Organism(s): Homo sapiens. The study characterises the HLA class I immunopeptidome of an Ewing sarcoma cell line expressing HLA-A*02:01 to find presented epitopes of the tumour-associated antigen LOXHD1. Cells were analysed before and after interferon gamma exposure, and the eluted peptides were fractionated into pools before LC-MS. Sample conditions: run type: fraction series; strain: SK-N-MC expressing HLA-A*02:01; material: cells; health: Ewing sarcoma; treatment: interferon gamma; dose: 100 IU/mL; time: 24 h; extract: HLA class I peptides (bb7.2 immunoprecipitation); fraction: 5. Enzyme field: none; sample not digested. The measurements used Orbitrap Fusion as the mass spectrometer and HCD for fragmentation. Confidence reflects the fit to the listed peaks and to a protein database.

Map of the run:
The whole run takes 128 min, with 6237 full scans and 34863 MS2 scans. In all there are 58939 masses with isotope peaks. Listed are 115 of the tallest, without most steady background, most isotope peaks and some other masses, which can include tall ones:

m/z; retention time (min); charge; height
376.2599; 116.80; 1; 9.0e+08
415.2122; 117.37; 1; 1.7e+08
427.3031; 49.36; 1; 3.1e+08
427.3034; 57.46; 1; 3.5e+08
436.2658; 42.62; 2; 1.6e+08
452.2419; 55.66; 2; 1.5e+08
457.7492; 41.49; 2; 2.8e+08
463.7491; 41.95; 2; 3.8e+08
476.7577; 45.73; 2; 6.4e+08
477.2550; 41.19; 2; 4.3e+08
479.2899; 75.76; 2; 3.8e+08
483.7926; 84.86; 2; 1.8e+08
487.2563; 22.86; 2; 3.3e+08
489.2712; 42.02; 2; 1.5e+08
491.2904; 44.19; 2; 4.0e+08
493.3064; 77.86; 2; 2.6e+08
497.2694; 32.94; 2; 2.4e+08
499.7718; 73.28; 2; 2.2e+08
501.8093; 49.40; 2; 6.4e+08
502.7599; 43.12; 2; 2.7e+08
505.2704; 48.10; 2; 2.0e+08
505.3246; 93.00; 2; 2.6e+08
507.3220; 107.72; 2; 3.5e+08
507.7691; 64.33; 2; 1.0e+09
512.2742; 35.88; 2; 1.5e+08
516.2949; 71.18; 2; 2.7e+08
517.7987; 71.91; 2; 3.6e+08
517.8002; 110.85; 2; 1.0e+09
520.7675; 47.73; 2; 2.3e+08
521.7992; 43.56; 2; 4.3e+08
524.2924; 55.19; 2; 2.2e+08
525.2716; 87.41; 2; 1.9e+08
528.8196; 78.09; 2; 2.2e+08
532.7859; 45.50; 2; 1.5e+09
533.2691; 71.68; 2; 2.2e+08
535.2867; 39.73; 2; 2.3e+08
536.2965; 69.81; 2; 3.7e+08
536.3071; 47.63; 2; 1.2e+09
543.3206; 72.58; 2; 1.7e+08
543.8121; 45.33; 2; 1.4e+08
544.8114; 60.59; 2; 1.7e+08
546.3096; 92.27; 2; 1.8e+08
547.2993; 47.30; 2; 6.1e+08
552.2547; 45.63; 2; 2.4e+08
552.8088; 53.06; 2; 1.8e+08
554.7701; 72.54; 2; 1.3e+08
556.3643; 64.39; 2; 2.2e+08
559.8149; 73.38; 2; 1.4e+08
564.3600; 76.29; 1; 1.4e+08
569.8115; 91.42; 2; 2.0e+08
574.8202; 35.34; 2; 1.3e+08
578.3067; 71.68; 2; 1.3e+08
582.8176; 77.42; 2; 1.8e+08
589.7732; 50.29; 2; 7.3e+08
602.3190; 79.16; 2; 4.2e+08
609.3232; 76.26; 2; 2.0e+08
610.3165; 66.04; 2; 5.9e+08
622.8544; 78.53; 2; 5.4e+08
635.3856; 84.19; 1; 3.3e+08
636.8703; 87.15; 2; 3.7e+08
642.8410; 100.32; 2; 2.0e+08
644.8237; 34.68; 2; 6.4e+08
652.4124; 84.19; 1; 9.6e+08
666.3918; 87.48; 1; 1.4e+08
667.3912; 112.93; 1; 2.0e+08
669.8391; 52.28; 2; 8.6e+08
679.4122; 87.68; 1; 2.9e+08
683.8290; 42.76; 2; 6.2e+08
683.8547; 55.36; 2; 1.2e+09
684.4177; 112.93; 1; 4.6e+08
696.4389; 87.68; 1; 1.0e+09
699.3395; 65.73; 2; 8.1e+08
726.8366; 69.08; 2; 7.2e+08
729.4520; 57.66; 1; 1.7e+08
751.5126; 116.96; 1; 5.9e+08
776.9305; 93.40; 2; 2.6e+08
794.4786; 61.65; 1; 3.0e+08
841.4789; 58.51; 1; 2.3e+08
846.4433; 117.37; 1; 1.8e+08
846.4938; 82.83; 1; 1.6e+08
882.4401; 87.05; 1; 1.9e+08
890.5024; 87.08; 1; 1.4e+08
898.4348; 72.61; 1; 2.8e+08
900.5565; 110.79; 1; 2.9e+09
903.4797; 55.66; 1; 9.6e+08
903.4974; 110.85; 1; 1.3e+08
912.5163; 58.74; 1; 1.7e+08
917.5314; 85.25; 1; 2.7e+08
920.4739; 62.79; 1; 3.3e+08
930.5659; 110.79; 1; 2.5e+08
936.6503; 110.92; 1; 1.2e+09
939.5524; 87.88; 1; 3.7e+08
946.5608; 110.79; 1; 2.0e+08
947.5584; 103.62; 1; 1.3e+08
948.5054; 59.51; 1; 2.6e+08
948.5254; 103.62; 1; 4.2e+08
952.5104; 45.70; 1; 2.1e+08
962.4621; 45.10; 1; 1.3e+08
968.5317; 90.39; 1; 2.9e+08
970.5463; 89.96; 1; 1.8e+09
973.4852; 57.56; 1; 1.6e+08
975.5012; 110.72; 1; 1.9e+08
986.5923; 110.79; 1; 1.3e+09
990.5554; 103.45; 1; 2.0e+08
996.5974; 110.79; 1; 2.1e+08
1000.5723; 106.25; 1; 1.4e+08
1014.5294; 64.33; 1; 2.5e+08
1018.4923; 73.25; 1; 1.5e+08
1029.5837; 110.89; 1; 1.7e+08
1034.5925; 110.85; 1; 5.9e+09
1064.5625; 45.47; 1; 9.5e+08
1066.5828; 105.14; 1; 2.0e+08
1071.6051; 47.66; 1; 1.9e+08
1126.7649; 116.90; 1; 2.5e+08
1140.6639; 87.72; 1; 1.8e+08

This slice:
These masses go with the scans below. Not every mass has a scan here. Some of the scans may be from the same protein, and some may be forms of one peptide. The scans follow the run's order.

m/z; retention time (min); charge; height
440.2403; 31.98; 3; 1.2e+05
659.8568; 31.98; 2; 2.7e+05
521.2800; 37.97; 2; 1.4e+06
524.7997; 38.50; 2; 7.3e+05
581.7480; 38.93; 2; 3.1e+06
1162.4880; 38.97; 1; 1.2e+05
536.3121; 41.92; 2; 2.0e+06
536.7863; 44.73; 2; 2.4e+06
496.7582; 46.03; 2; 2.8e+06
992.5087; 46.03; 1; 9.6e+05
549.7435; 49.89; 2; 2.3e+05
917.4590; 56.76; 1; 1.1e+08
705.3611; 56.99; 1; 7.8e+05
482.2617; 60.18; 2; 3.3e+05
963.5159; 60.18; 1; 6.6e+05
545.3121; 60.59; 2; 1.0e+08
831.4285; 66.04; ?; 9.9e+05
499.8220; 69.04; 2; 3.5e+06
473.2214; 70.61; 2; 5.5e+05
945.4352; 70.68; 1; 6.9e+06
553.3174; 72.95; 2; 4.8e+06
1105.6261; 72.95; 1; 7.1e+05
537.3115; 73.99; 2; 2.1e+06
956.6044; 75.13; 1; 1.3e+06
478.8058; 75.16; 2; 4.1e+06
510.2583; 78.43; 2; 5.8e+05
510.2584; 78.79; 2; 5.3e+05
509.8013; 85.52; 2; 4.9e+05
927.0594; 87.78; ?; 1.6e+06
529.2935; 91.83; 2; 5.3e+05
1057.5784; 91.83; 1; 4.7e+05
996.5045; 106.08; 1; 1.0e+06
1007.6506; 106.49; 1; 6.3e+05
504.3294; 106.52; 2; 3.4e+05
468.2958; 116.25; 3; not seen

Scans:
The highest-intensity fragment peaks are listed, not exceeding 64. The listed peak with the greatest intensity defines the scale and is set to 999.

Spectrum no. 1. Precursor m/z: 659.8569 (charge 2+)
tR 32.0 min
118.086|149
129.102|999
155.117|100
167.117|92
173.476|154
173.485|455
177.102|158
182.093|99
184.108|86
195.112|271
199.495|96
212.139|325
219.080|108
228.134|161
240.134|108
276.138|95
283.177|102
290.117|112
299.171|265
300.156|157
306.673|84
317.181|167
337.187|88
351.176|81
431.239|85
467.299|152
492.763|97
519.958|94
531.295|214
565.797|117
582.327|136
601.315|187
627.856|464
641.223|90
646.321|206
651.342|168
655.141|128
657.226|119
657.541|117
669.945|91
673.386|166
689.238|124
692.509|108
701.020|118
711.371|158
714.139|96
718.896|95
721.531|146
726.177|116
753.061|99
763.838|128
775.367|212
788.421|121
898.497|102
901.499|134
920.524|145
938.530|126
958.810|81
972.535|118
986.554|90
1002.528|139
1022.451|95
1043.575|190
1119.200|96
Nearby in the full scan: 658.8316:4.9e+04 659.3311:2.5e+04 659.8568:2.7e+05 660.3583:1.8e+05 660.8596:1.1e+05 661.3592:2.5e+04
Peak labels:
- 118.086: y(1)
- 317.181: y(3)
- 673.386: y(6)
- 788.421: y(7)
- 901.499: y(8)
- 972.535: y(9)
- 1043.575: y(10)
- 276.138: b(2)
- 531.295: b(5)
- 646.321: b(6)
- 775.367: b(7)
- 1002.528: b(9)
- 565.797: b(10) 2+
- 601.315: b(11) 2+
- 299.171: y(3)-H2O
- 300.156: y(3)-NH3
- 212.139: b(2)-CH4SO
- 283.177: b(3)-CH4SO
- 467.299: b(5)-CH4SO
- 582.327: b(6)-CH4SO
- 711.371: b(7)-CH4SO
- 938.530: b(9)-CH4SO
- 492.763: b(9)-H2O 2+
- 627.856: precursor-CH4SO 2+
- 651.342: precursor-NH3 2+
- 290.117: int. M(ox)AA
Sequences that fit:
#1 KM(ox)AAIDEKVQAV [0.99]
Source protein: Tetratricopeptide repeat protein 28 (TTC28, Q96AY4)

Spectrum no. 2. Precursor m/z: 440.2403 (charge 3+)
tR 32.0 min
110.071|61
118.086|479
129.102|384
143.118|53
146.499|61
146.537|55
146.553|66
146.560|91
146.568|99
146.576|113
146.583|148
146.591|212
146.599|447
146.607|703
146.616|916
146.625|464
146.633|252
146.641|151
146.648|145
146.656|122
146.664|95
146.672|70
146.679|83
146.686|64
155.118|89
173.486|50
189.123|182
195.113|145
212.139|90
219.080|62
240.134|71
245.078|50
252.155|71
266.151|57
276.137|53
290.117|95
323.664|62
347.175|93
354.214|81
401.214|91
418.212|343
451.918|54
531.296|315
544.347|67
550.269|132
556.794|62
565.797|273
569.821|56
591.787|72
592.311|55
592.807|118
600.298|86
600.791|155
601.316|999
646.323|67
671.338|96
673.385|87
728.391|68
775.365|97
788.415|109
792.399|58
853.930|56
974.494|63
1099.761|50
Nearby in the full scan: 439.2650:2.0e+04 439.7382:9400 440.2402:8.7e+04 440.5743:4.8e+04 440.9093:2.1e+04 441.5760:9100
The same neutral mass as scan 1, at another charge and at about the same time. Recurring here: that scan's b(5), b(6), b(7), b(10) 2+, b(11) 2+, y(1), y(6) and y(7).
Peak labels:
- 118.086: y(1)
- 189.123: y(2)
- 544.347: y(5)
- 673.385: y(6)
- 788.415: y(7)
- 276.137: b(2)
- 347.175: b(3)
- 418.212: b(4)
- 531.296: b(5)
- 266.151: b(5) 2+
- 646.323: b(6)
- 323.664: b(6) 2+
- 775.365: b(7)
- 565.797: b(10) 2+
- 601.316: b(11) 2+
- 212.139: b(2)-CH4SO
- 354.214: b(4)-CH4SO
- 556.794: b(10)-H2O 2+
- 592.311: b(11)-H2O 2+
- 592.807: b(11)-NH3 2+
- 290.117: int. M(ox)AA
Sequences that fit:
#1 KM(ox)AAIDEKVQAV [0.99]
Source protein: Tetratricopeptide repeat protein 28 (TTC28, Q96AY4)

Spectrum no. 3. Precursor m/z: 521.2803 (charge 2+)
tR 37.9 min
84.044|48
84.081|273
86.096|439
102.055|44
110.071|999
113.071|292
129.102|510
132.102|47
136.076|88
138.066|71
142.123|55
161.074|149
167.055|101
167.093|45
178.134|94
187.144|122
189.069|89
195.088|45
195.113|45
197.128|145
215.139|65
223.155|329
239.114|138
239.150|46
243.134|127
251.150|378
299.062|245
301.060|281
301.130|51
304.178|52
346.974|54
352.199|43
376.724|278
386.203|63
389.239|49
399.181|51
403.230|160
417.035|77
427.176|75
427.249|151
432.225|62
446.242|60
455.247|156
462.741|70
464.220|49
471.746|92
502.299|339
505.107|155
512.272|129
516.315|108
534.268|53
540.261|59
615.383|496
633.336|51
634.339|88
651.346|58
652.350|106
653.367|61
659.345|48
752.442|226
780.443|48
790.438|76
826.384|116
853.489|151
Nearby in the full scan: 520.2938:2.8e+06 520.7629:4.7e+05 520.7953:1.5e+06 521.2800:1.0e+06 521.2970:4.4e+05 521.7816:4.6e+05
Peak labels:
- 403.230: y(3)
- 502.299: y(4)
- 615.383: y(5)
- 752.442: y(6)
- 376.724: y(6) 2+
- 853.489: y(7)
- 427.249: y(7) 2+
- 189.069: b(2)
- 427.176: b(4)
- 540.261: b(5)
- 462.741: b(8) 2+
- 386.203: y(3)-NH3
- 161.074: a(2)
- 399.181: a(4)
- 512.272: precursor-H2O 2+
- 223.155: int. HI-CO
- 239.114: int. TH
- 251.150: int. HI
- 352.199: int. THI
- 84.044: Imm-E-H2O
- 86.096: Imm-L/I
- 102.055: Imm-E
- 110.071: Imm-H
Sequences that fit:
#1 GMTHIVREV [0.99]
Source protein: Large ribosomal subunit protein uL3 (RPL3, P39023)

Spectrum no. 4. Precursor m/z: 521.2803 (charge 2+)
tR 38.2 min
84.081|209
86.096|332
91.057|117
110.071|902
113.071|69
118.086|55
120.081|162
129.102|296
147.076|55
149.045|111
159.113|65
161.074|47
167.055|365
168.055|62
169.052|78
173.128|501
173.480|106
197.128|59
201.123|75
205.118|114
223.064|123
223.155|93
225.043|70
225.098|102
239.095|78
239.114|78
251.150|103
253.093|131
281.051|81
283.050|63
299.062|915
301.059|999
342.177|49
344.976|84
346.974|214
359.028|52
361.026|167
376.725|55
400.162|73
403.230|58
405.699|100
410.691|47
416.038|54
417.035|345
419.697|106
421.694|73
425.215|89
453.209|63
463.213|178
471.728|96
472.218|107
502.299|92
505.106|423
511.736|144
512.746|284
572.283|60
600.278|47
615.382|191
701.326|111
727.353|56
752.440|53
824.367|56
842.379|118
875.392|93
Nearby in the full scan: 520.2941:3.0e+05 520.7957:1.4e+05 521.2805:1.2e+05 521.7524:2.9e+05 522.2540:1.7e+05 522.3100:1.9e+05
The same precursor as scan 3 and at about the same time. Recurring here: scan 3's y(3), y(4), y(5), y(6) and y(6) 2+.
Peak labels:
- 118.086: y(1)
- 403.230: y(3)
- 502.299: y(4)
- 615.382: y(5)
- 752.440: y(6)
- 376.725: y(6) 2+
- 161.074: a(2)
- 86.096: Imm-L/I
- 110.071: Imm-H
Sequences that fit:
#1 GMTHIVREV [0.99]
Source protein: Large ribosomal subunit protein uL3 (RPL3, P39023)

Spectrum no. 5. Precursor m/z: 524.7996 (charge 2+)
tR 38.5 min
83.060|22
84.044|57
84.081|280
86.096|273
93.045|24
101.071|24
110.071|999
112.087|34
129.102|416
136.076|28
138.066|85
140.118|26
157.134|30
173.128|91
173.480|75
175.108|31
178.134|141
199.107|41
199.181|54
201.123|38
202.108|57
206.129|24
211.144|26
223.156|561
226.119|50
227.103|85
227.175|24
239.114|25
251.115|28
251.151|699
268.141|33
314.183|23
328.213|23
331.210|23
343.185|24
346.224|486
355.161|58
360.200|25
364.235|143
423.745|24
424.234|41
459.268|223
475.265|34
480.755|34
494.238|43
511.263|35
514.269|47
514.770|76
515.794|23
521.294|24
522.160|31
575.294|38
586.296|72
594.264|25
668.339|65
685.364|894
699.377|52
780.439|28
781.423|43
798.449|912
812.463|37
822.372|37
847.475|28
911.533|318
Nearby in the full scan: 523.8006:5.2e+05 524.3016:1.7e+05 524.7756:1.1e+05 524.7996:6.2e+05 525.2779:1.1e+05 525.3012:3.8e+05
Peak labels:
- 175.108: y(2)
- 331.210: y(3)
- 459.268: y(4)
- 685.364: y(6)
- 343.185: y(6) 2+
- 798.449: y(7)
- 911.533: y(8)
- 251.151: b(2)
- 364.235: b(3)
- 314.183: y(3)-NH3
- 668.339: y(6)-NH3
- 780.439: y(7)-H2O
- 781.423: y(7)-NH3
- 346.224: b(3)-H2O
- 223.156: a(2)
- 515.794: precursor-H2O 2+
- 199.107: int. PE-CO
- 199.181: int. LL-CO
- 211.144: int. LP
- 227.103: int. PE
- 227.175: int. LL
- 355.161: int. PEQ
- 511.263: int. PEQR
- 84.044: Imm-E-H2O
- 86.096: Imm-L/I
- 101.071: Imm-Q
- 110.071: Imm-H
- 112.087: Imm-R-NH3
Sequences that fit:
#1 HLLPEQRGV [0.99]
Source protein: Kelch-like protein 17 (KLHL17, Q6TDP4)

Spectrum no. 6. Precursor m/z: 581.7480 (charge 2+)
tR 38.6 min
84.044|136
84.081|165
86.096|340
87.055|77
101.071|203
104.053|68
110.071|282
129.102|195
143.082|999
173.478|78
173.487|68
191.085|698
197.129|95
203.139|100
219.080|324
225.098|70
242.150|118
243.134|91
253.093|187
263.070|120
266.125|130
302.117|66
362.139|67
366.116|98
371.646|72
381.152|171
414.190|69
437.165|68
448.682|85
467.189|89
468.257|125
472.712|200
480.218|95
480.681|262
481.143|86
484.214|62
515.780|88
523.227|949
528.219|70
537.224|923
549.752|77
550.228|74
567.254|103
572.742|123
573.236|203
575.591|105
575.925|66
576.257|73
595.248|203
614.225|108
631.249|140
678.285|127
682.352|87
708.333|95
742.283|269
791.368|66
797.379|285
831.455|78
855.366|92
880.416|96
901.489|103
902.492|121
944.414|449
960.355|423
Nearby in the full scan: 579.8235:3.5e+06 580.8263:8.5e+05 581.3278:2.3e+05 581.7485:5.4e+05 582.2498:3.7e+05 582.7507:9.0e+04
Peak labels:
- 203.139: y(2)
- 468.257: y(4)
- 682.352: y(6)
- 797.379: y(7)
- 944.414: y(8)
- 472.712: y(8) 2+
- 219.080: b(2)
- 366.116: b(3)
- 481.143: b(4)
- 960.355: b(8)
- 480.681: b(8) 2+
- 537.224: b(9) 2+
- 880.416: y(8)-CH4SO
- 302.117: b(3)-CH4SO
- 528.219: b(9)-H2O 2+
- 191.085: a(2)
- 549.752: precursor-CH4SO 2+
- 572.742: precursor-H2O 2+
- 573.236: precursor-NH3 2+
- 225.098: int. DH-CO
- 242.150: int. QI
- 253.093: int. DH
- 263.070: int. M(ox)D
- 266.125: int. HQ
- 362.139: int. M(ox)DV
- 381.152: int. DHQ
- 467.189: int. DVDH
- 480.218: int. VDHQ
- 84.044: Imm-Q-NH3
- 86.096: Imm-L/I
- 101.071: Imm-Q
- 104.053: Imm-M
- 110.071: Imm-H
Sequences that fit:
#1 SMM(ox)DVDHQIA [0.99]
Source protein: T-complex protein 1 subunit epsilon (CCT5, P48643)

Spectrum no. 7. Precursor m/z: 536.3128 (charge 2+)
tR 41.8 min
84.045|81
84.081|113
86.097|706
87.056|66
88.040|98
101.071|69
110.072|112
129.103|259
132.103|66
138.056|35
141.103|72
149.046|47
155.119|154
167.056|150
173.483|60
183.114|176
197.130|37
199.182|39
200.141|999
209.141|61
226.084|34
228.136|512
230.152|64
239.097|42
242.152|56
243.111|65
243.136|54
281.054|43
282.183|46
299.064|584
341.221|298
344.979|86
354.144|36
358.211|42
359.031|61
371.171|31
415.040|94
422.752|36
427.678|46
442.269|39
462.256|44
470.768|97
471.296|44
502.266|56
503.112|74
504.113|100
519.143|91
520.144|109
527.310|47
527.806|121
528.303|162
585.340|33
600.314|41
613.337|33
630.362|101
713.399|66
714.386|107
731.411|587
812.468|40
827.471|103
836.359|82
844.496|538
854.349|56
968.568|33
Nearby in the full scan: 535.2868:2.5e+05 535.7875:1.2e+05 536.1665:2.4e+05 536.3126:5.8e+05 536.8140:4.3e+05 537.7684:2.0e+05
Peak labels:
- 132.103: y(1)
- 502.266: y(4)
- 630.362: y(5)
- 731.411: y(6)
- 844.496: y(7)
- 422.752: y(7) 2+
- 228.136: b(2)
- 341.221: b(3)
- 442.269: b(4)
- 812.468: b(7)
- 470.768: b(8) 2+
- 242.152: y(2)-H2O
- 243.136: y(2)-NH3
- 613.337: y(5)-NH3
- 713.399: y(6)-H2O
- 714.386: y(6)-NH3
- 827.471: y(7)-NH3
- 462.256: b(8)-NH3 2+
- 87.056: a(1)
- 200.141: a(2)
- 527.310: precursor-H2O 2+
- 527.806: precursor-NH3 2+
- 230.152: int. TK
- 243.111: int. QN
- 358.211: int. TKQ
- 371.171: int. QNQ
- 471.296: int. ITKQ
- 84.045: Imm-Q-NH3
- 84.081: Imm-K-NH3
- 86.097: Imm-L/I
- 101.071: Imm-Q
Sequences that fit:
#1 NLITKQNQL [0.99]
Source protein: A-kinase anchor protein 9 (AKAP9, Q99996)

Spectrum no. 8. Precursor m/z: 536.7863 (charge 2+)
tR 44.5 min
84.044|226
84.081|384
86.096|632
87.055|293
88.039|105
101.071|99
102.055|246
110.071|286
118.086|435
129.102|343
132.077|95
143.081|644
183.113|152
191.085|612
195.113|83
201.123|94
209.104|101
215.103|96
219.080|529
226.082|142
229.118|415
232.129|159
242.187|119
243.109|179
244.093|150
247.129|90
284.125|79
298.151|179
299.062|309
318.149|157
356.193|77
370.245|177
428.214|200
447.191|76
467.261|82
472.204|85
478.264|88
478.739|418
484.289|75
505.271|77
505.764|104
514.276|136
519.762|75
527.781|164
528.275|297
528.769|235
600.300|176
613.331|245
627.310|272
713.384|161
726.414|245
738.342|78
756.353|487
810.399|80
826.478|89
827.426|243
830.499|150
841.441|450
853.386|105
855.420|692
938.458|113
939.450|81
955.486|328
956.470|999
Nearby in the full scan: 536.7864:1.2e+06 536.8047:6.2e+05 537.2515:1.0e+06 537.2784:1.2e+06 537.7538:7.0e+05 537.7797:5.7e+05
Peak labels:
- 118.086: y(1)
- 232.129: y(2)
- 242.187: b(2)
- 370.245: b(3)
- 484.289: b(4)
- 613.331: b(5)
- 726.414: b(6)
- 841.441: b(7)
- 955.486: b(8)
- 215.103: y(2)-NH3
- 467.261: b(4)-NH3
- 938.458: b(8)-NH3
- 527.781: precursor-H2O 2+
- 528.275: precursor-NH3 2+
- 356.193: int. LQN
- 472.204: int. NELD
- 84.044: Imm-E-H2O
- 84.081: Imm-K-NH3
- 86.096: Imm-L/I
- 87.055: Imm-N
- 88.039: Imm-D
- 101.071: Imm-Q
- 102.055: Imm-E
Sequences that fit:
#1 KLQNELDNV [0.99]
Source protein: Myosin-10 (MYH10, P35580)
Another precursor seems to contribute: SMVESELHAA, charge 2, m/z 537.25; its peaks: b(2) 219.080, y(3) 298.151, b(3) 318.149, b(4) 447.191, y(6) 627.310, y(7) 756.353, y(8) 855.420

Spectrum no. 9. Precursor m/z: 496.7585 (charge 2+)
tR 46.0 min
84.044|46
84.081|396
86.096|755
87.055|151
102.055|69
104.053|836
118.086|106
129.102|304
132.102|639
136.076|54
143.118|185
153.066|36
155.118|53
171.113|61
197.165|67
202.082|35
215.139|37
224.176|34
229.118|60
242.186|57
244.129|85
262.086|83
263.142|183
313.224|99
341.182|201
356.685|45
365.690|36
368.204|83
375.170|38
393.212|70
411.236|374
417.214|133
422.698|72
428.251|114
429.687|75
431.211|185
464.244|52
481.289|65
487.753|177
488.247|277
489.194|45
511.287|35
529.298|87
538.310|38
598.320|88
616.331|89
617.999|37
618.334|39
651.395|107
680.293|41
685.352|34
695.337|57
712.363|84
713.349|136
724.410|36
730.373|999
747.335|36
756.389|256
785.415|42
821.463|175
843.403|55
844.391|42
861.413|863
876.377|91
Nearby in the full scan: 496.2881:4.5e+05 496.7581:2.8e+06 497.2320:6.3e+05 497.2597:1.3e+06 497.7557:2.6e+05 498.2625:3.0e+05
Peak labels:
- 132.102: y(1)
- 263.142: y(2)
- 680.293: y(6)
- 242.186: b(2)
- 313.224: b(3)
- 428.251: b(4)
- 529.298: b(5)
- 616.331: b(6)
- 730.373: b(7)
- 365.690: b(7) 2+
- 861.413: b(8)
- 431.211: b(8) 2+
- 224.176: b(2)-H2O
- 511.287: b(5)-H2O
- 598.320: b(6)-H2O
- 712.363: b(7)-H2O
- 713.349: b(7)-NH3
- 356.685: b(7)-H2O 2+
- 843.403: b(8)-H2O
- 844.391: b(8)-NH3
- 422.698: b(8)-NH3 2+
- 487.753: precursor-H2O 2+
- 488.247: precursor-NH3 2+
- 202.082: int. SN
- 84.081: Imm-K-NH3
- 86.096: Imm-L/I
- 87.055: Imm-N
- 104.053: Imm-M
Sequences that fit:
#1 KIADTSNML [0.99]
Source protein: Sister chromatid cohesion protein DCC1 (DSCC1, Q9BVC3)

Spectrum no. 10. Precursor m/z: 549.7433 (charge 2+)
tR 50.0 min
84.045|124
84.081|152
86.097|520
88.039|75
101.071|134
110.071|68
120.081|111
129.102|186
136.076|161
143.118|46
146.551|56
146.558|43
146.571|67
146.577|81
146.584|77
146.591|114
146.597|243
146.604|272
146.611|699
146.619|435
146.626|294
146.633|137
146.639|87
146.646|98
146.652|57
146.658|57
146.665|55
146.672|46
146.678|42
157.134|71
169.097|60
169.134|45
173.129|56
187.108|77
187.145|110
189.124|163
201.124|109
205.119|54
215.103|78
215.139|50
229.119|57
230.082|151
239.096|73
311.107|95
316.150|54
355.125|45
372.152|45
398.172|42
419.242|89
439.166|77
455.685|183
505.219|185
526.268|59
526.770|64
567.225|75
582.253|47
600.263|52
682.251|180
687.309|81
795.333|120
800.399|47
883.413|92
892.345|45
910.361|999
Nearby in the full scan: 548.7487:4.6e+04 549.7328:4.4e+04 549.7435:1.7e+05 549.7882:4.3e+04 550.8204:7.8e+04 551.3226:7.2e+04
Peak labels:
- 189.124: y(2)
- 311.107: b(2)
- 439.166: b(3)
- 567.225: b(4)
- 682.251: b(5)
- 795.333: b(6)
- 910.361: b(7)
- 892.345: b(7)-H2O
- 372.152: int. QQD
- 84.045: Imm-Q-NH3
- 86.097: Imm-L/I
- 88.039: Imm-D
- 101.071: Imm-Q
- 136.076: Imm-Y
Sequences that fit:
#1 YM(ox)QQDLDVA [0.99]
Source protein: Tetratricopeptide repeat protein 28 (TTC28, Q96AY4)

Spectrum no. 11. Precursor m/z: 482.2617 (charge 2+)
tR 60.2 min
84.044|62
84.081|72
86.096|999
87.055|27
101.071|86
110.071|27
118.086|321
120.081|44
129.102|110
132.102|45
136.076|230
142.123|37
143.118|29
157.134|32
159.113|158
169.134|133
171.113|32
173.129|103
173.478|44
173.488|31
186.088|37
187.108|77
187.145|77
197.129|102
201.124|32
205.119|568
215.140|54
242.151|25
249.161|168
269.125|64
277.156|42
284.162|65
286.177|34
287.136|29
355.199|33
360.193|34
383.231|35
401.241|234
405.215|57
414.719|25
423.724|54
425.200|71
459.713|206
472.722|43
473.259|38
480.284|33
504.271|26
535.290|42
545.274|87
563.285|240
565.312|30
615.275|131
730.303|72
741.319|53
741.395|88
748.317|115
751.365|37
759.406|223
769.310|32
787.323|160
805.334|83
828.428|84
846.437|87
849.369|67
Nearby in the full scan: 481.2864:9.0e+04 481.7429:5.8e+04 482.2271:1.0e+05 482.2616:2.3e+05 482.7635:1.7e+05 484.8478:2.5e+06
Peak labels:
- 118.086: y(1)
- 205.119: y(2)
- 401.241: y(4)
- 277.156: b(2)
- 405.215: b(3)
- 563.285: b(5)
- 759.406: b(7)
- 846.437: b(8)
- 187.108: y(2)-H2O
- 286.177: y(3)-H2O
- 383.231: y(4)-H2O
- 545.274: b(5)-H2O
- 741.395: b(7)-H2O
- 828.428: b(8)-H2O
- 249.161: a(2)
- 535.290: a(5)
- 473.259: precursor-H2O 2+
- 169.134: int. PV-CO
- 186.088: int. QG
- 197.129: int. PV
- 242.151: int. IQ
- 269.125: int. QGT-H2O
- 284.162: int. PVS
- 287.136: int. QGT
- 355.199: int. GTPV
- 84.044: Imm-Q-NH3
- 86.096: Imm-L/I
- 101.071: Imm-Q
- 136.076: Imm-Y
Sequences that fit:
#1 YIQGTPVSV [0.99]
Source protein: Semaphorin-6D (SEMA6D, Q8NFY4)

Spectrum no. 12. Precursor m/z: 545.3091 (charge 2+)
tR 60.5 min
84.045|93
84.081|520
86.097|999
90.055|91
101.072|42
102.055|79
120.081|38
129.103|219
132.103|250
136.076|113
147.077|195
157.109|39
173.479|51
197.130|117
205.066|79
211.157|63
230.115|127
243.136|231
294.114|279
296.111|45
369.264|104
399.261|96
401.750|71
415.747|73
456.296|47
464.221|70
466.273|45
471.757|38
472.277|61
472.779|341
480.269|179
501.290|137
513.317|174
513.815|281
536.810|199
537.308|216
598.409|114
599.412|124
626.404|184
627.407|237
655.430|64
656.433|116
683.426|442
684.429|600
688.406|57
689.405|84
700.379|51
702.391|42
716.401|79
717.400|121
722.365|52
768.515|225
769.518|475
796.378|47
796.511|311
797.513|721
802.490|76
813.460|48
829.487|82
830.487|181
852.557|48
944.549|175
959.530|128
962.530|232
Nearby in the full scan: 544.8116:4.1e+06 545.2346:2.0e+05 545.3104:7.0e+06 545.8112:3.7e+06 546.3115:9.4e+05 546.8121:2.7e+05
Peak labels:
- 90.055: y(1)
- 147.077: y(2)
- 294.114: y(3)
- 464.221: y(5)
- 369.264: b(3)
- 456.296: b(4)
- 513.317: b(5)
- 626.404: b(6)
- 683.426: b(7)
- 796.511: b(8)
- 472.277: b(9) 2+
- 230.115: y(3)-CH4SO
- 598.409: a(6)
- 655.430: a(7)
- 768.515: a(8)
- 86.097: Imm-L/I
Sequences that fit:
#1 RVLSGLGLM(ox)GA [0.99]
Source protein: Distal membrane-arm assembly complex protein 1 (DMAC1, Q96GE9)

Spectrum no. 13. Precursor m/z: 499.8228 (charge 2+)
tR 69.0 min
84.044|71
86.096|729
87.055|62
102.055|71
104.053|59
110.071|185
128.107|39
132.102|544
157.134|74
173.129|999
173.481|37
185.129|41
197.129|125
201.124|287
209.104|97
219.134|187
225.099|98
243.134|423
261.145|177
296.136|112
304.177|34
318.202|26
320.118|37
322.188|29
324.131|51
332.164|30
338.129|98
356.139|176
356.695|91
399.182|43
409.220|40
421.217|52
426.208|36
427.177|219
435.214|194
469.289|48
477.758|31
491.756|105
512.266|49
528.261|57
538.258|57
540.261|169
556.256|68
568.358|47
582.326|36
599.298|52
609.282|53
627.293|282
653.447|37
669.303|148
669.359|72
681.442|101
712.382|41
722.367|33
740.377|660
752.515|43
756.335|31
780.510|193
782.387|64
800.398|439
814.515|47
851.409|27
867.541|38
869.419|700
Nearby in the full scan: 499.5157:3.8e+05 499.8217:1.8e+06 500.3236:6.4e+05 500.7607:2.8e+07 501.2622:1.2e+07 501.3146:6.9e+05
Peak labels:
- 132.102: y(1)
- 219.134: y(2)
- 318.202: y(3)
- 814.515: y(7)
- 185.129: b(2)
- 469.289: b(4)
- 568.358: b(5)
- 681.442: b(6)
- 780.510: b(7)
- 867.541: b(8)
- 201.124: y(2)-H2O
- 157.134: a(2)
- 653.447: a(6)
- 752.515: a(7)
- 84.044: Imm-Q-NH3
- 86.096: Imm-L/I
Sequences that fit:
#1 ALQRVLVSL [0.99]
Source protein: Tetratricopeptide repeat protein 28 (TTC28, Q96AY4)
Another precursor seems to contribute: SLMSHAIEL, charge 2, m/z 500.76; its peaks: y(2) 261.145, b(3) 332.164, b(5) 556.256, y(5) 582.326, b(6) 627.293, y(6) 669.359, b(7) 740.377, y(7) 800.398, b(8) 869.419

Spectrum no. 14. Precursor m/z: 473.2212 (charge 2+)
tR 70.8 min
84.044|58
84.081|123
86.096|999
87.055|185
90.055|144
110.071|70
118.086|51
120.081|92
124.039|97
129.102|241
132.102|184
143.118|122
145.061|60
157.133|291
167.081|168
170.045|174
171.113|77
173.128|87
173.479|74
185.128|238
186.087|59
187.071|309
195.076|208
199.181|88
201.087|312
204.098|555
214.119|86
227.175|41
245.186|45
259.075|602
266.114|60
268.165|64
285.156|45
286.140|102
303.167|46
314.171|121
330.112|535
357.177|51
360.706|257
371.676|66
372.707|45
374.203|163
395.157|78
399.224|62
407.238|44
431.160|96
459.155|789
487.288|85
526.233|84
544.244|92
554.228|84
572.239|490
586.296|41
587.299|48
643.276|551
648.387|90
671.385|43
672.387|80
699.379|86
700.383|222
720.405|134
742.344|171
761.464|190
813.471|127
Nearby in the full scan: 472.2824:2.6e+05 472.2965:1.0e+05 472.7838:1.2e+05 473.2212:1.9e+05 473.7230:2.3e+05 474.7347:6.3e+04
Peak labels:
- 90.055: y(1)
- 204.098: y(2)
- 303.167: y(3)
- 374.203: y(4)
- 487.288: y(5)
- 259.075: b(2)
- 330.112: b(3)
- 459.155: b(4)
- 572.239: b(5)
- 643.276: b(6)
- 742.344: b(7)
- 186.087: y(2)-H2O
- 187.071: y(2)-NH3
- 285.156: y(3)-H2O
- 286.140: y(3)-NH3
- 357.177: y(4)-NH3
- 195.076: b(2)-CH4SO
- 266.114: b(3)-CH4SO
- 395.157: b(4)-CH4SO
- 554.228: b(5)-H2O
- 84.044: a(1)
- 431.160: a(4)
- 544.244: a(5)
- 143.118: int. AV-CO
- 157.133: int. IA-CO
- 171.113: int. AV
- 185.128: int. IA
- 201.087: int. AE
- 214.119: int. VN
- 314.171: int. AEI
- 86.096: Imm-L/I
- 87.055: Imm-N
Sequences that fit:
#1 (pyro)-QM(ox)AEIAVNA [0.99]
Source protein: T-complex protein 1 subunit epsilon (CCT5, P48643)

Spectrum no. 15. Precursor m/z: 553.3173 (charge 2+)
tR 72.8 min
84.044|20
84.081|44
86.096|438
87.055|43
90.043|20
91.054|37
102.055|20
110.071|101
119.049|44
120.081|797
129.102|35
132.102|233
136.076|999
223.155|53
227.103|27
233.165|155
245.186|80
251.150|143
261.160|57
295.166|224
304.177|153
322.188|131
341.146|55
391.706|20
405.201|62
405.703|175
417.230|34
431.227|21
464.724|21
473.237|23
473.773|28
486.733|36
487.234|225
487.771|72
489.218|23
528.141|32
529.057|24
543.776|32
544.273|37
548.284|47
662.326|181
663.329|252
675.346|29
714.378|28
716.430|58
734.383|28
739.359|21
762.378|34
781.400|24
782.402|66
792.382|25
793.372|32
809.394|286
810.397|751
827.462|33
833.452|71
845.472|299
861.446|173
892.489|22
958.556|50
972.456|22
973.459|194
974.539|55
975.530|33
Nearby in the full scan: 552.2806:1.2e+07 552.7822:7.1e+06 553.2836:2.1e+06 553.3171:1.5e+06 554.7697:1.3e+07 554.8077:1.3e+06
Peak labels:
- 132.102: y(1)
- 245.186: y(2)
- 716.430: y(6)
- 845.472: y(7)
- 958.556: y(8)
- 261.160: b(2)
- 675.346: b(5)
- 762.378: b(6)
- 861.446: b(7)
- 431.227: b(7) 2+
- 974.539: b(8)
- 487.771: b(8) 2+
- 827.462: y(7)-H2O
- 233.165: a(2)
- 734.383: a(6)
- 833.452: a(7)
- 84.044: Imm-E-H2O
- 86.096: Imm-L/I
- 102.055: Imm-E
- 120.081: Imm-F
Sequences that fit:
#1 FLEERSVLL [0.99]
Source protein: A-kinase anchor protein 9 (AKAP9, Q99996)
Another precursor seems to contribute: HLAPENFYI, charge 2, m/z 552.28; its peaks: b(2) 251.150, y(2) 295.166, b(3) 322.188, b(5) 548.284, b(6) 662.326, b(7) 809.394, b(8) 972.456

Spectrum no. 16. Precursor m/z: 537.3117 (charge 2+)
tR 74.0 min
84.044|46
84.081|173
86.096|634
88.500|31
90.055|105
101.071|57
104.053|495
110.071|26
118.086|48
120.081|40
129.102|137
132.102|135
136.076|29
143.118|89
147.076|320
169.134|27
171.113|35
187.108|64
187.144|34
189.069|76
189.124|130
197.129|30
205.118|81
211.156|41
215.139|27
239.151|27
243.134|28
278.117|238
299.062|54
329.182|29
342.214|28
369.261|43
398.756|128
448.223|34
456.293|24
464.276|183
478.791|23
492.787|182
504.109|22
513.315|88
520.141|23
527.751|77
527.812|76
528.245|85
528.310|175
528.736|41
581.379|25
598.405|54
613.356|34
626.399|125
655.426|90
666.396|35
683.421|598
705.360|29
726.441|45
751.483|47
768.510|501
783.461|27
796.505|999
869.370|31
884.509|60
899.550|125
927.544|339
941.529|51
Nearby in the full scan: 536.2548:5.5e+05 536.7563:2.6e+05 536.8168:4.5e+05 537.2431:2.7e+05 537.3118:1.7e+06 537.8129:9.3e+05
Relative to scan 12, the neutral mass is about 15.99 Da lighter. The peaks in common include that scan's b(3), b(4), b(5), b(6), b(7), b(8), y(1) and y(2). Shifted by that mass, divided by the ion's charge: scan 12's b(9) 2+ to 464.276, y(3) to 278.117, y(5) to 448.223.
Peak labels:
- 90.055: y(1)
- 147.076: y(2)
- 278.117: y(3)
- 448.223: y(5)
- 705.360: y(8)
- 369.261: b(3)
- 456.293: b(4)
- 513.315: b(5)
- 626.399: b(6)
- 683.421: b(7)
- 342.214: b(7) 2+
- 796.505: b(8)
- 398.756: b(8) 2+
- 927.544: b(9)
- 464.276: b(9) 2+
- 492.787: b(10) 2+
- 239.151: b(2)-NH3
- 666.396: b(7)-NH3
- 598.405: a(6)
- 655.426: a(7)
- 768.510: a(8)
- 899.550: a(9)
- 528.310: precursor-H2O 2+
- 143.118: int. GL-CO
- 171.113: int. GL
- 189.069: int. MG
- 86.096: Imm-L/I
- 104.053: Imm-M
Sequences that fit:
#1 RVLSGLGLMGA [0.99]
Source protein: Distal membrane-arm assembly complex protein 1 (DMAC1, Q96GE9)
Another precursor seems to contribute: KLLEELGTGL, charge 2, m/z 536.82; its peaks: y(1) 132.102, y(2) 189.124, b(5) 613.356, b(6) 726.441, b(7) 783.461, b(8) 884.509, b(9) 941.529

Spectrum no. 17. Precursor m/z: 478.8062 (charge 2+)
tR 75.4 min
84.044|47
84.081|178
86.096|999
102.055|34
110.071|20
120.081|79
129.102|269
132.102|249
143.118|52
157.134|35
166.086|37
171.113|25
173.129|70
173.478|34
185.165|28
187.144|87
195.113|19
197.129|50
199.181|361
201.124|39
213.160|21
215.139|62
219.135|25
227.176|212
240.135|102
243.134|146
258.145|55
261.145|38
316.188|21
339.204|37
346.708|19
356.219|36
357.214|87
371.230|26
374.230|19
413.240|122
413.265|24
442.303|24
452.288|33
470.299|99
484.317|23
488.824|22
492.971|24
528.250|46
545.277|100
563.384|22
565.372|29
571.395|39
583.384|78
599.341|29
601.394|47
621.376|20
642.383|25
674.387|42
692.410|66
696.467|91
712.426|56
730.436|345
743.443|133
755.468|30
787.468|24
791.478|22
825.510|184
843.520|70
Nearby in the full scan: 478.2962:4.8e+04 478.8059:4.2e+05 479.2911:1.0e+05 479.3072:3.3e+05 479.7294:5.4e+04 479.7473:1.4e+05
Peak labels:
- 132.102: y(1)
- 261.145: y(2)
- 374.230: y(3)
- 601.394: y(5)
- 730.436: y(6)
- 843.520: y(7)
- 227.176: b(2)
- 356.219: b(3)
- 484.317: b(4)
- 583.384: b(5)
- 696.467: b(6)
- 825.510: b(7)
- 243.134: y(2)-H2O
- 712.426: y(6)-H2O
- 565.372: b(5)-H2O
- 199.181: a(2)
- 185.165: int. VI-CO
- 213.160: int. VI
- 240.135: int. EK-H2O
- 258.145: int. EK
- 339.204: int. EKV-H2O
- 357.214: int. EKV
- 371.230: int. LEK
- 470.299: int. LEKV
- 84.044: Imm-E-H2O
- 84.081: Imm-K-NH3
- 86.096: Imm-L/I
- 102.055: Imm-E
Sequences that fit:
#1 LLEKVIEL [0.85]
#2 LLKDLLEL [0.10]
Source protein: Ethylmalonyl-CoA decarboxylase (ECHDC1, Q9NTX5)

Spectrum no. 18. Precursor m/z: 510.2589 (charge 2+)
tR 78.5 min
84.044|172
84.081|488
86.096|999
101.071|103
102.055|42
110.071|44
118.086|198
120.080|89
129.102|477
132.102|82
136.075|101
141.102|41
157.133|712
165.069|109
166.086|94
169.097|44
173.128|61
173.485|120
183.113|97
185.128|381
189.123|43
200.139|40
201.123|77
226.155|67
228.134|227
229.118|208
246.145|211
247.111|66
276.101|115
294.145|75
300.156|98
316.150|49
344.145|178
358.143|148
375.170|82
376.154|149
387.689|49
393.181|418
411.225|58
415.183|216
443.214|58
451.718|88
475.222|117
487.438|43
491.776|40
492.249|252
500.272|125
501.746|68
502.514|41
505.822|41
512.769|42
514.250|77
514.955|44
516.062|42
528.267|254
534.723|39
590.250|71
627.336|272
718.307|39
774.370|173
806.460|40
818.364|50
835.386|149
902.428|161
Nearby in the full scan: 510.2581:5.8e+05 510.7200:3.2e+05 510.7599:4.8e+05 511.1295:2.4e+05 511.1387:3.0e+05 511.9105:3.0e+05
Peak labels:
- 118.086: y(1)
- 246.145: y(2)
- 393.181: y(3)
- 492.249: y(4)
- 835.386: y(7)
- 185.128: b(2)
- 300.156: b(3)
- 415.183: b(4)
- 528.267: b(5)
- 627.336: b(6)
- 774.370: b(7)
- 902.428: b(8)
- 228.134: y(2)-H2O
- 229.118: y(2)-NH3
- 375.170: y(3)-H2O
- 376.154: y(3)-NH3
- 475.222: y(4)-NH3
- 818.364: y(7)-NH3
- 157.133: a(2)
- 500.272: a(5)
- 501.746: precursor-NH3 2+
- 247.111: int. VM(ox)
- 276.101: int. M(ox)Q
- 344.145: int. LDD
- 443.214: int. DDIV
- 84.044: Imm-Q-NH3
- 86.096: Imm-L/I
- 101.071: Imm-Q
Sequences that fit:
#1 ALDDIVM(ox)QV [0.99]
Source protein: Chondroitin sulfate synthase 1 (CHSY1, Q86X52)

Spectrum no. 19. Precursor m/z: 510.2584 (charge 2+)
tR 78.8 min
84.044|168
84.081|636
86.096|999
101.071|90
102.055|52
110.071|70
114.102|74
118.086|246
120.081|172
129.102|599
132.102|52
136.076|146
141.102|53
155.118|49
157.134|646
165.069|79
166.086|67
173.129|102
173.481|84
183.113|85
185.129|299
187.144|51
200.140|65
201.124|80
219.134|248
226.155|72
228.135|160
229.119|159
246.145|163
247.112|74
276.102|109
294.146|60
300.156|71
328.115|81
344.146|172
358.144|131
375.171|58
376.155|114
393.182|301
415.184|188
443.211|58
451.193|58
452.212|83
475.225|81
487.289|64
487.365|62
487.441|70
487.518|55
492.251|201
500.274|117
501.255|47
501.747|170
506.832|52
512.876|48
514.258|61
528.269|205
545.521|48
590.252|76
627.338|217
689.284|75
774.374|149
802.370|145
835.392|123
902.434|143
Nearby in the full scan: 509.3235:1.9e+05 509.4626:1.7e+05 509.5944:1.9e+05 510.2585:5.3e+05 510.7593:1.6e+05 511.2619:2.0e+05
The same precursor as scan 18 and at about the same time. Shared peaks include that scan's b(6), b(7), b(8), y(1), y(2), y(3), y(4) and y(7).
Peak labels:
- 118.086: y(1)
- 246.145: y(2)
- 393.182: y(3)
- 492.251: y(4)
- 835.392: y(7)
- 185.129: b(2)
- 300.156: b(3)
- 415.184: b(4)
- 528.269: b(5)
- 627.338: b(6)
- 774.374: b(7)
- 902.434: b(8)
- 228.135: y(2)-H2O
- 229.119: y(2)-NH3
- 375.171: y(3)-H2O
- 376.155: y(3)-NH3
- 475.225: y(4)-NH3
- 157.134: a(2)
- 500.274: a(5)
- 501.255: precursor-H2O 2+
- 501.747: precursor-NH3 2+
- 247.112: int. VM(ox)
- 276.102: int. M(ox)Q
- 344.146: int. LDD
- 84.044: Imm-Q-NH3
- 86.096: Imm-L/I
- 101.071: Imm-Q
Sequences that fit:
#1 ALDDIVM(ox)QV [0.99]
Source protein: Chondroitin sulfate synthase 1 (CHSY1, Q86X52)

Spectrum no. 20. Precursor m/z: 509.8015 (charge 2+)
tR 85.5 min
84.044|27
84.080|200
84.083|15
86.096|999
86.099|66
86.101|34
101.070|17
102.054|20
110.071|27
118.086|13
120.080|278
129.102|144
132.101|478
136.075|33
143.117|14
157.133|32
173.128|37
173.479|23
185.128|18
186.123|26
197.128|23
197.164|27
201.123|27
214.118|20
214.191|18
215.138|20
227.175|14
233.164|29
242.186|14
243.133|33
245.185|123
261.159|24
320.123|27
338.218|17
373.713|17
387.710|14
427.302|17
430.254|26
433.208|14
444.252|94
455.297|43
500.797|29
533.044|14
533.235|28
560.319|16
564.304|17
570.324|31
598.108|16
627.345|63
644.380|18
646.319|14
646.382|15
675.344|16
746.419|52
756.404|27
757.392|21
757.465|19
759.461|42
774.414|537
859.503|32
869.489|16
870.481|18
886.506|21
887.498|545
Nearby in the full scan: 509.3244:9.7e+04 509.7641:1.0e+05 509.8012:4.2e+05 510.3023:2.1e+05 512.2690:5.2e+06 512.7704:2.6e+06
Peak labels:
- 132.101: y(1)
- 245.185: y(2)
- 564.304: y(5)
- 242.186: b(2)
- 455.297: b(4)
- 570.324: b(5)
- 627.345: b(6)
- 774.414: b(7)
- 387.710: b(7) 2+
- 887.498: b(8)
- 444.252: b(8) 2+
- 227.175: y(2)-H2O
- 338.218: b(3)-H2O
- 756.404: b(7)-H2O
- 757.392: b(7)-NH3
- 869.489: b(8)-H2O
- 214.191: a(2)
- 427.302: a(4)
- 746.419: a(7)
- 859.503: a(8)
- 500.797: precursor-H2O 2+
- 186.123: int. NV-CO
- 214.118: int. NV
- 233.164: int. FL-CO
- 261.159: int. FL
- 320.123: int. DGF
- 433.208: int. DGFL
- 84.080: Imm-K-NH3
- 86.096: Imm-L/I
- 120.080: Imm-F
Sequences that fit:
#1 KLNVDGFLL [0.99]
Source protein: Rho GTPase-activating protein 5 (ARHGAP5, Q13017)

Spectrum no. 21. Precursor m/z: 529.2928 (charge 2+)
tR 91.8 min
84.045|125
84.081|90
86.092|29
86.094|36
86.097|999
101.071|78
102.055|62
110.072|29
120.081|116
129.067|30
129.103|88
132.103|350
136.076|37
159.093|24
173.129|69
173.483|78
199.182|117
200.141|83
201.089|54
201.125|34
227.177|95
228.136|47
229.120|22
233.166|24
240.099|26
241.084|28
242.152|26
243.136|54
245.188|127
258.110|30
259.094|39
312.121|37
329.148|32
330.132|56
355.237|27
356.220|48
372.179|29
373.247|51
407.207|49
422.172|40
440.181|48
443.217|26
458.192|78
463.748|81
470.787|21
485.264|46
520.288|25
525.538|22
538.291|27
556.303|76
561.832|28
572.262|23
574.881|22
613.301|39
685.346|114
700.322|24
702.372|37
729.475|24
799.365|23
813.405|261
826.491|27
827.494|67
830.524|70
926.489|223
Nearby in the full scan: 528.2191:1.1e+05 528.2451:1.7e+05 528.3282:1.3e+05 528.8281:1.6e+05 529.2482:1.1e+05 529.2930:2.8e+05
Peak labels:
- 132.103: y(1)
- 245.188: y(2)
- 373.247: y(3)
- 702.372: y(6)
- 227.177: b(2)
- 356.220: b(3)
- 485.264: b(4)
- 556.303: b(5)
- 685.346: b(6)
- 813.405: b(7)
- 926.489: b(8)
- 355.237: y(3)-H2O
- 538.291: b(5)-H2O
- 199.182: a(2)
- 520.288: precursor-H2O 2+
- 201.089: int. EA
- 240.099: int. EQ-H2O
- 241.084: int. EE-H2O
- 242.152: int. QL
- 243.136: int. LE
- 258.110: int. EQ
- 259.094: int. EE
- 312.121: int. EEA-H2O
- 329.148: int. AEQ
- 330.132: int. EEA
- 372.179: int. LEE
- 443.217: int. LEEA
- 458.192: int. EAEQ
- 84.045: Imm-E-H2O
- 86.097: Imm-L/I
- 101.071: Imm-Q
- 102.055: Imm-E
Sequences that fit:
#1 LLEEAEQLL [0.98]
Source protein: T-complex protein 1 subunit epsilon (CCT5, P48643)

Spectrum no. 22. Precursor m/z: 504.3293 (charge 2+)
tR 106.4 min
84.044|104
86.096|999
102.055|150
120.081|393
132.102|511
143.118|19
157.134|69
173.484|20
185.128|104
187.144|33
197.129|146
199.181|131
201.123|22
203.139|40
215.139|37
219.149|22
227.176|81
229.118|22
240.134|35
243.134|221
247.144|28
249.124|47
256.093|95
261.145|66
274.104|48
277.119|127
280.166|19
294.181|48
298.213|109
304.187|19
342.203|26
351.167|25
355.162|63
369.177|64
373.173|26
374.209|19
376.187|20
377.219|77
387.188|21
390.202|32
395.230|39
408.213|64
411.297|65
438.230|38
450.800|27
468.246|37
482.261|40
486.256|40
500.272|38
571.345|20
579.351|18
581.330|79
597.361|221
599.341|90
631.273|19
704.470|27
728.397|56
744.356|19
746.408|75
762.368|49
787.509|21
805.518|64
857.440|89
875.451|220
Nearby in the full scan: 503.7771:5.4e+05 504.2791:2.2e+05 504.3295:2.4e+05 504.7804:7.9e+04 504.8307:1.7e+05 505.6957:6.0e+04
Peak labels:
- 203.139: y(2)
- 304.187: y(3)
- 597.361: y(6)
- 185.128: b(2)
- 298.213: b(3)
- 411.297: b(4)
- 704.470: b(7)
- 805.518: b(8)
- 579.351: y(6)-H2O
- 787.509: b(8)-H2O
- 157.134: a(2)
- 294.181: int. PPV
- 395.230: int. PPVT
- 86.096: Imm-L/I
Sequences that fit:
#1 ALLLPPVTLA [0.99]
Source protein: Nicotinate-nucleotide pyrophosphorylase [carboxylating] (QPRT, Q15274)

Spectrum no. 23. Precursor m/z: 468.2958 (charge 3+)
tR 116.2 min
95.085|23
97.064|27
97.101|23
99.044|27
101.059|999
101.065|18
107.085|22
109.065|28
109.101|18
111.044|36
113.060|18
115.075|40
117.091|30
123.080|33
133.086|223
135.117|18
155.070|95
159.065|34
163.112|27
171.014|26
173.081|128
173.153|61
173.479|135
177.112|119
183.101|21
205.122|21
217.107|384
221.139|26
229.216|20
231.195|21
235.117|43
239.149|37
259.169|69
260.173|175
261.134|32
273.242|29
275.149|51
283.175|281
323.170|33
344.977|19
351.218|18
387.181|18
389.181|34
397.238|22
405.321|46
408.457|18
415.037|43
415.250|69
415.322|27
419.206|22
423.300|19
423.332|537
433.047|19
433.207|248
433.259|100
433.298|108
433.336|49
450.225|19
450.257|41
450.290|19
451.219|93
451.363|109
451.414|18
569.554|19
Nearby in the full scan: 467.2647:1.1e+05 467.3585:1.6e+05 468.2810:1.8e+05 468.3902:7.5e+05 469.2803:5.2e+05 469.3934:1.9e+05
Peak labels: nothing assigned
Sequences that fit: unassigned

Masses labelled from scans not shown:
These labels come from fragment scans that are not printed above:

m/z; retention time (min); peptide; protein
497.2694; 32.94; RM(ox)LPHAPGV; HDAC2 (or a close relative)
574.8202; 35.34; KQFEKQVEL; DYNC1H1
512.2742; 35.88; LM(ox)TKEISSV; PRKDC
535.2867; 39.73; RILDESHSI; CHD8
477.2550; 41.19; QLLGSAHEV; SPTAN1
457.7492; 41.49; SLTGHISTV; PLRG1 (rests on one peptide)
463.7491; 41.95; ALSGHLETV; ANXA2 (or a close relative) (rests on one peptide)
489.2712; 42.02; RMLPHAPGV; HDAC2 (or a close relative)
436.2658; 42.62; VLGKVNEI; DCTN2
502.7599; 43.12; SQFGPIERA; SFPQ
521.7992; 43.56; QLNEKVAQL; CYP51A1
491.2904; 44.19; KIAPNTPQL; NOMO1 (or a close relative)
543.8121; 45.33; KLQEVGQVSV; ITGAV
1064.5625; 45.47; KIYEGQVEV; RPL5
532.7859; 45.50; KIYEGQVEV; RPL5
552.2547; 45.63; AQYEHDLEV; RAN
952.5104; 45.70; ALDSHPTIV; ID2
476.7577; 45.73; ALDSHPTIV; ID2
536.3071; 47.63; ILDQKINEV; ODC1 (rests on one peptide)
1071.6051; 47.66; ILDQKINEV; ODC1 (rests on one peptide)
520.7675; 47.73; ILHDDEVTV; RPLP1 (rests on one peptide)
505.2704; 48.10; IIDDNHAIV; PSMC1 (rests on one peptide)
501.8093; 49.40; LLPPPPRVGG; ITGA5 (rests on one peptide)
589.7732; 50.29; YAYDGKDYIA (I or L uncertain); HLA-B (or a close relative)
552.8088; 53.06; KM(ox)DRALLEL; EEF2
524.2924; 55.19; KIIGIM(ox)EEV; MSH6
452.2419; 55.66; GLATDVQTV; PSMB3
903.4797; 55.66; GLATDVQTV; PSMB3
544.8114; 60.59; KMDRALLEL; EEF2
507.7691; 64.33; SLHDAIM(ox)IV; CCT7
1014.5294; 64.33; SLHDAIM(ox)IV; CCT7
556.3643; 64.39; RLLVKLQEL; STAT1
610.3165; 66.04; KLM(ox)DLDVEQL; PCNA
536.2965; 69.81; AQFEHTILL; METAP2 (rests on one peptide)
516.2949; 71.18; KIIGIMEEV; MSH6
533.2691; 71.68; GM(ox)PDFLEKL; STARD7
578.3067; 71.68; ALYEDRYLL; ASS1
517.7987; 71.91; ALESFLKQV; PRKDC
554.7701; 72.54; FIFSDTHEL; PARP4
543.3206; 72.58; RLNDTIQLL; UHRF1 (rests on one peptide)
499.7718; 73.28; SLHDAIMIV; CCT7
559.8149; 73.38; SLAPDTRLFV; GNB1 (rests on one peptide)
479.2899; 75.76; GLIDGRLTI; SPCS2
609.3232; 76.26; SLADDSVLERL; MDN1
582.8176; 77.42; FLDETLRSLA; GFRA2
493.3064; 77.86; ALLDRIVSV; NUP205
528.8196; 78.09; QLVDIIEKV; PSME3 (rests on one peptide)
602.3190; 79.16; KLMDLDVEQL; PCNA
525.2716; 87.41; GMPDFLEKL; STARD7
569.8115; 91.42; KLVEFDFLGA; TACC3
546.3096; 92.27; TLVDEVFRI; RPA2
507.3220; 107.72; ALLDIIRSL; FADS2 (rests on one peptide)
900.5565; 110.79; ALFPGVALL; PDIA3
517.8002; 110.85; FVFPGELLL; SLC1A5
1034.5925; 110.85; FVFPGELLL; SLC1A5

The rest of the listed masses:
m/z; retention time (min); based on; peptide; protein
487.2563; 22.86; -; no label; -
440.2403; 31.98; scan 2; KM(ox)AAIDEKVQAV; TTC28
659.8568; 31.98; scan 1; KM(ox)AAIDEKVQAV; TTC28
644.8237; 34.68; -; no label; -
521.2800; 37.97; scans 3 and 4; GMTHIVREV; RPL3
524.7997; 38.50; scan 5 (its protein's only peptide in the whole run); HLLPEQRGV; KLHL17 (rests on one peptide)
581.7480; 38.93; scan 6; SMM(ox)DVDHQIA; CCT5
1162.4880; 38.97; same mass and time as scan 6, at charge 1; SMM(ox)DVDHQIA; CCT5
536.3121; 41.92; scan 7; NLITKQNQL; AKAP9
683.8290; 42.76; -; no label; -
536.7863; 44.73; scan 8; KLQNELDNV; MYH10
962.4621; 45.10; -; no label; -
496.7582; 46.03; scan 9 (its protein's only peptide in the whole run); KIADTSNML; DSCC1 (rests on one peptide)
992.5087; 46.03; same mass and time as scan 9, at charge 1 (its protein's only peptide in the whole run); KIADTSNML; DSCC1 (rests on one peptide)
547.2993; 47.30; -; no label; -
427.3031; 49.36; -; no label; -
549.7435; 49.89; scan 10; YM(ox)QQDLDVA; TTC28
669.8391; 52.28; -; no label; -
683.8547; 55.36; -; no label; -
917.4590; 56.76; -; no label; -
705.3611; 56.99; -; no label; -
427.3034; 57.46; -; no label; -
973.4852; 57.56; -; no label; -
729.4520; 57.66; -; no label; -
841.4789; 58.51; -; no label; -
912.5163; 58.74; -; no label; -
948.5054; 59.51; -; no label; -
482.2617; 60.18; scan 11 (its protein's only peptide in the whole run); YIQGTPVSV; SEMA6D (rests on one peptide)
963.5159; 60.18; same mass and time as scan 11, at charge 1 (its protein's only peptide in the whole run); YIQGTPVSV; SEMA6D (rests on one peptide)
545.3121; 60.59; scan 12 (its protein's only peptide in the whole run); RVLSGLGLM(ox)GA; DMAC1 (rests on one peptide)
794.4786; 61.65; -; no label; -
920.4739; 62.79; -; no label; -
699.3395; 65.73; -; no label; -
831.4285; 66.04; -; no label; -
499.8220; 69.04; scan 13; ALQRVLVSL; TTC28
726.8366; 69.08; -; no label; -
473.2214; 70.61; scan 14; (pyro)-QM(ox)AEIAVNA; CCT5
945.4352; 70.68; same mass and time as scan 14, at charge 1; (pyro)-QM(ox)AEIAVNA; CCT5
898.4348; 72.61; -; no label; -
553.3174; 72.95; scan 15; FLEERSVLL; AKAP9
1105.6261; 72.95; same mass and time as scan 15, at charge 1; FLEERSVLL; AKAP9
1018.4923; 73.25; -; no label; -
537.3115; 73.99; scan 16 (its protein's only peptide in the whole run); RVLSGLGLMGA; DMAC1 (rests on one peptide)
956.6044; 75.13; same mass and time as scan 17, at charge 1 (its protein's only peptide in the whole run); LLEKVIEL; ECHDC1 (rests on one peptide)
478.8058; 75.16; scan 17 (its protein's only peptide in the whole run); LLEKVIEL; ECHDC1 (rests on one peptide)
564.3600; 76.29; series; likely a PEG-type polymer or detergent, in a series with steps of C2H4O; -
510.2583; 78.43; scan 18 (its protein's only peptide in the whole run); ALDDIVM(ox)QV; CHSY1 (rests on one peptide)
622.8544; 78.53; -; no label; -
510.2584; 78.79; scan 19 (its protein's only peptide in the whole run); ALDDIVM(ox)QV; CHSY1 (rests on one peptide)
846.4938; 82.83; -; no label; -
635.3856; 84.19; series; likely a PEG-type polymer or detergent, in a series with steps of C2H4O; -
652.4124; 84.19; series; likely a PEG-type polymer or detergent, in a series with steps of C2H4O; -
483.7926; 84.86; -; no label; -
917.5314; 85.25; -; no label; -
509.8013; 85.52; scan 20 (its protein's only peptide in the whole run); KLNVDGFLL; ARHGAP5 (rests on one peptide)
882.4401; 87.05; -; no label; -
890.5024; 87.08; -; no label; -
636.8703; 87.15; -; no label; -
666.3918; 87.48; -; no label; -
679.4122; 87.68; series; likely a PEG-type polymer or detergent, in a series with steps of C2H4O; -
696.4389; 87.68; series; likely a PEG-type polymer or detergent, in a series with steps of C2H4O; -
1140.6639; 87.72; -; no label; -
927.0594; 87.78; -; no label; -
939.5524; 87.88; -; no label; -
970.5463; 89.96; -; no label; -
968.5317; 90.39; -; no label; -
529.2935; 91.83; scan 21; LLEEAEQLL; CCT5
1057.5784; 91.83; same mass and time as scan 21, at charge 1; LLEEAEQLL; CCT5
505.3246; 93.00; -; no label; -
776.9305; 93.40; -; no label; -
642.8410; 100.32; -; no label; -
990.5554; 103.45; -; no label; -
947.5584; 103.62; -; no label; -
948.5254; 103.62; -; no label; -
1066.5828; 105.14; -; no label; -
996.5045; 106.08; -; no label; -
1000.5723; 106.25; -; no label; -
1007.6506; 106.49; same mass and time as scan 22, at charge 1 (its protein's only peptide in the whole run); ALLLPPVTLA; QPRT (rests on one peptide)
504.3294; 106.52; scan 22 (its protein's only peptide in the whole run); ALLLPPVTLA; QPRT (rests on one peptide)
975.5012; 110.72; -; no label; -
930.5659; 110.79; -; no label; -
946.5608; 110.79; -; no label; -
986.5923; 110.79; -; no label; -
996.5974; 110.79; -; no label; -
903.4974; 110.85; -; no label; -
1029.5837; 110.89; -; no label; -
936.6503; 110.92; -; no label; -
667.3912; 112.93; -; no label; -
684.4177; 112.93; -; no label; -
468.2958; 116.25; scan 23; no label; -
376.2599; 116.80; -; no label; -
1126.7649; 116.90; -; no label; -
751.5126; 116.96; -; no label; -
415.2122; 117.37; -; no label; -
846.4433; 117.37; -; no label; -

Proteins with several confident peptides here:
- Scans 1, 2, 10 and 13: 3 peptides of Tetratricopeptide repeat protein 28 (TTC28, Q96AY4). These scans cover residues 256-264, 1174-1182 and 2346-2357 of its 2481 residues.
- Scans 6, 14 and 21: 3 peptides of T-complex protein 1 subunit epsilon (CCT5, P48643). These scans cover residues 79-88, 116-124 and 184-192 of its 541 residues.
- Scans 7 and 15: 2 peptides of A-kinase anchor protein 9 (AKAP9, Q99996). These scans cover residues 687-695 and 3034-3042 of its 3907 residues.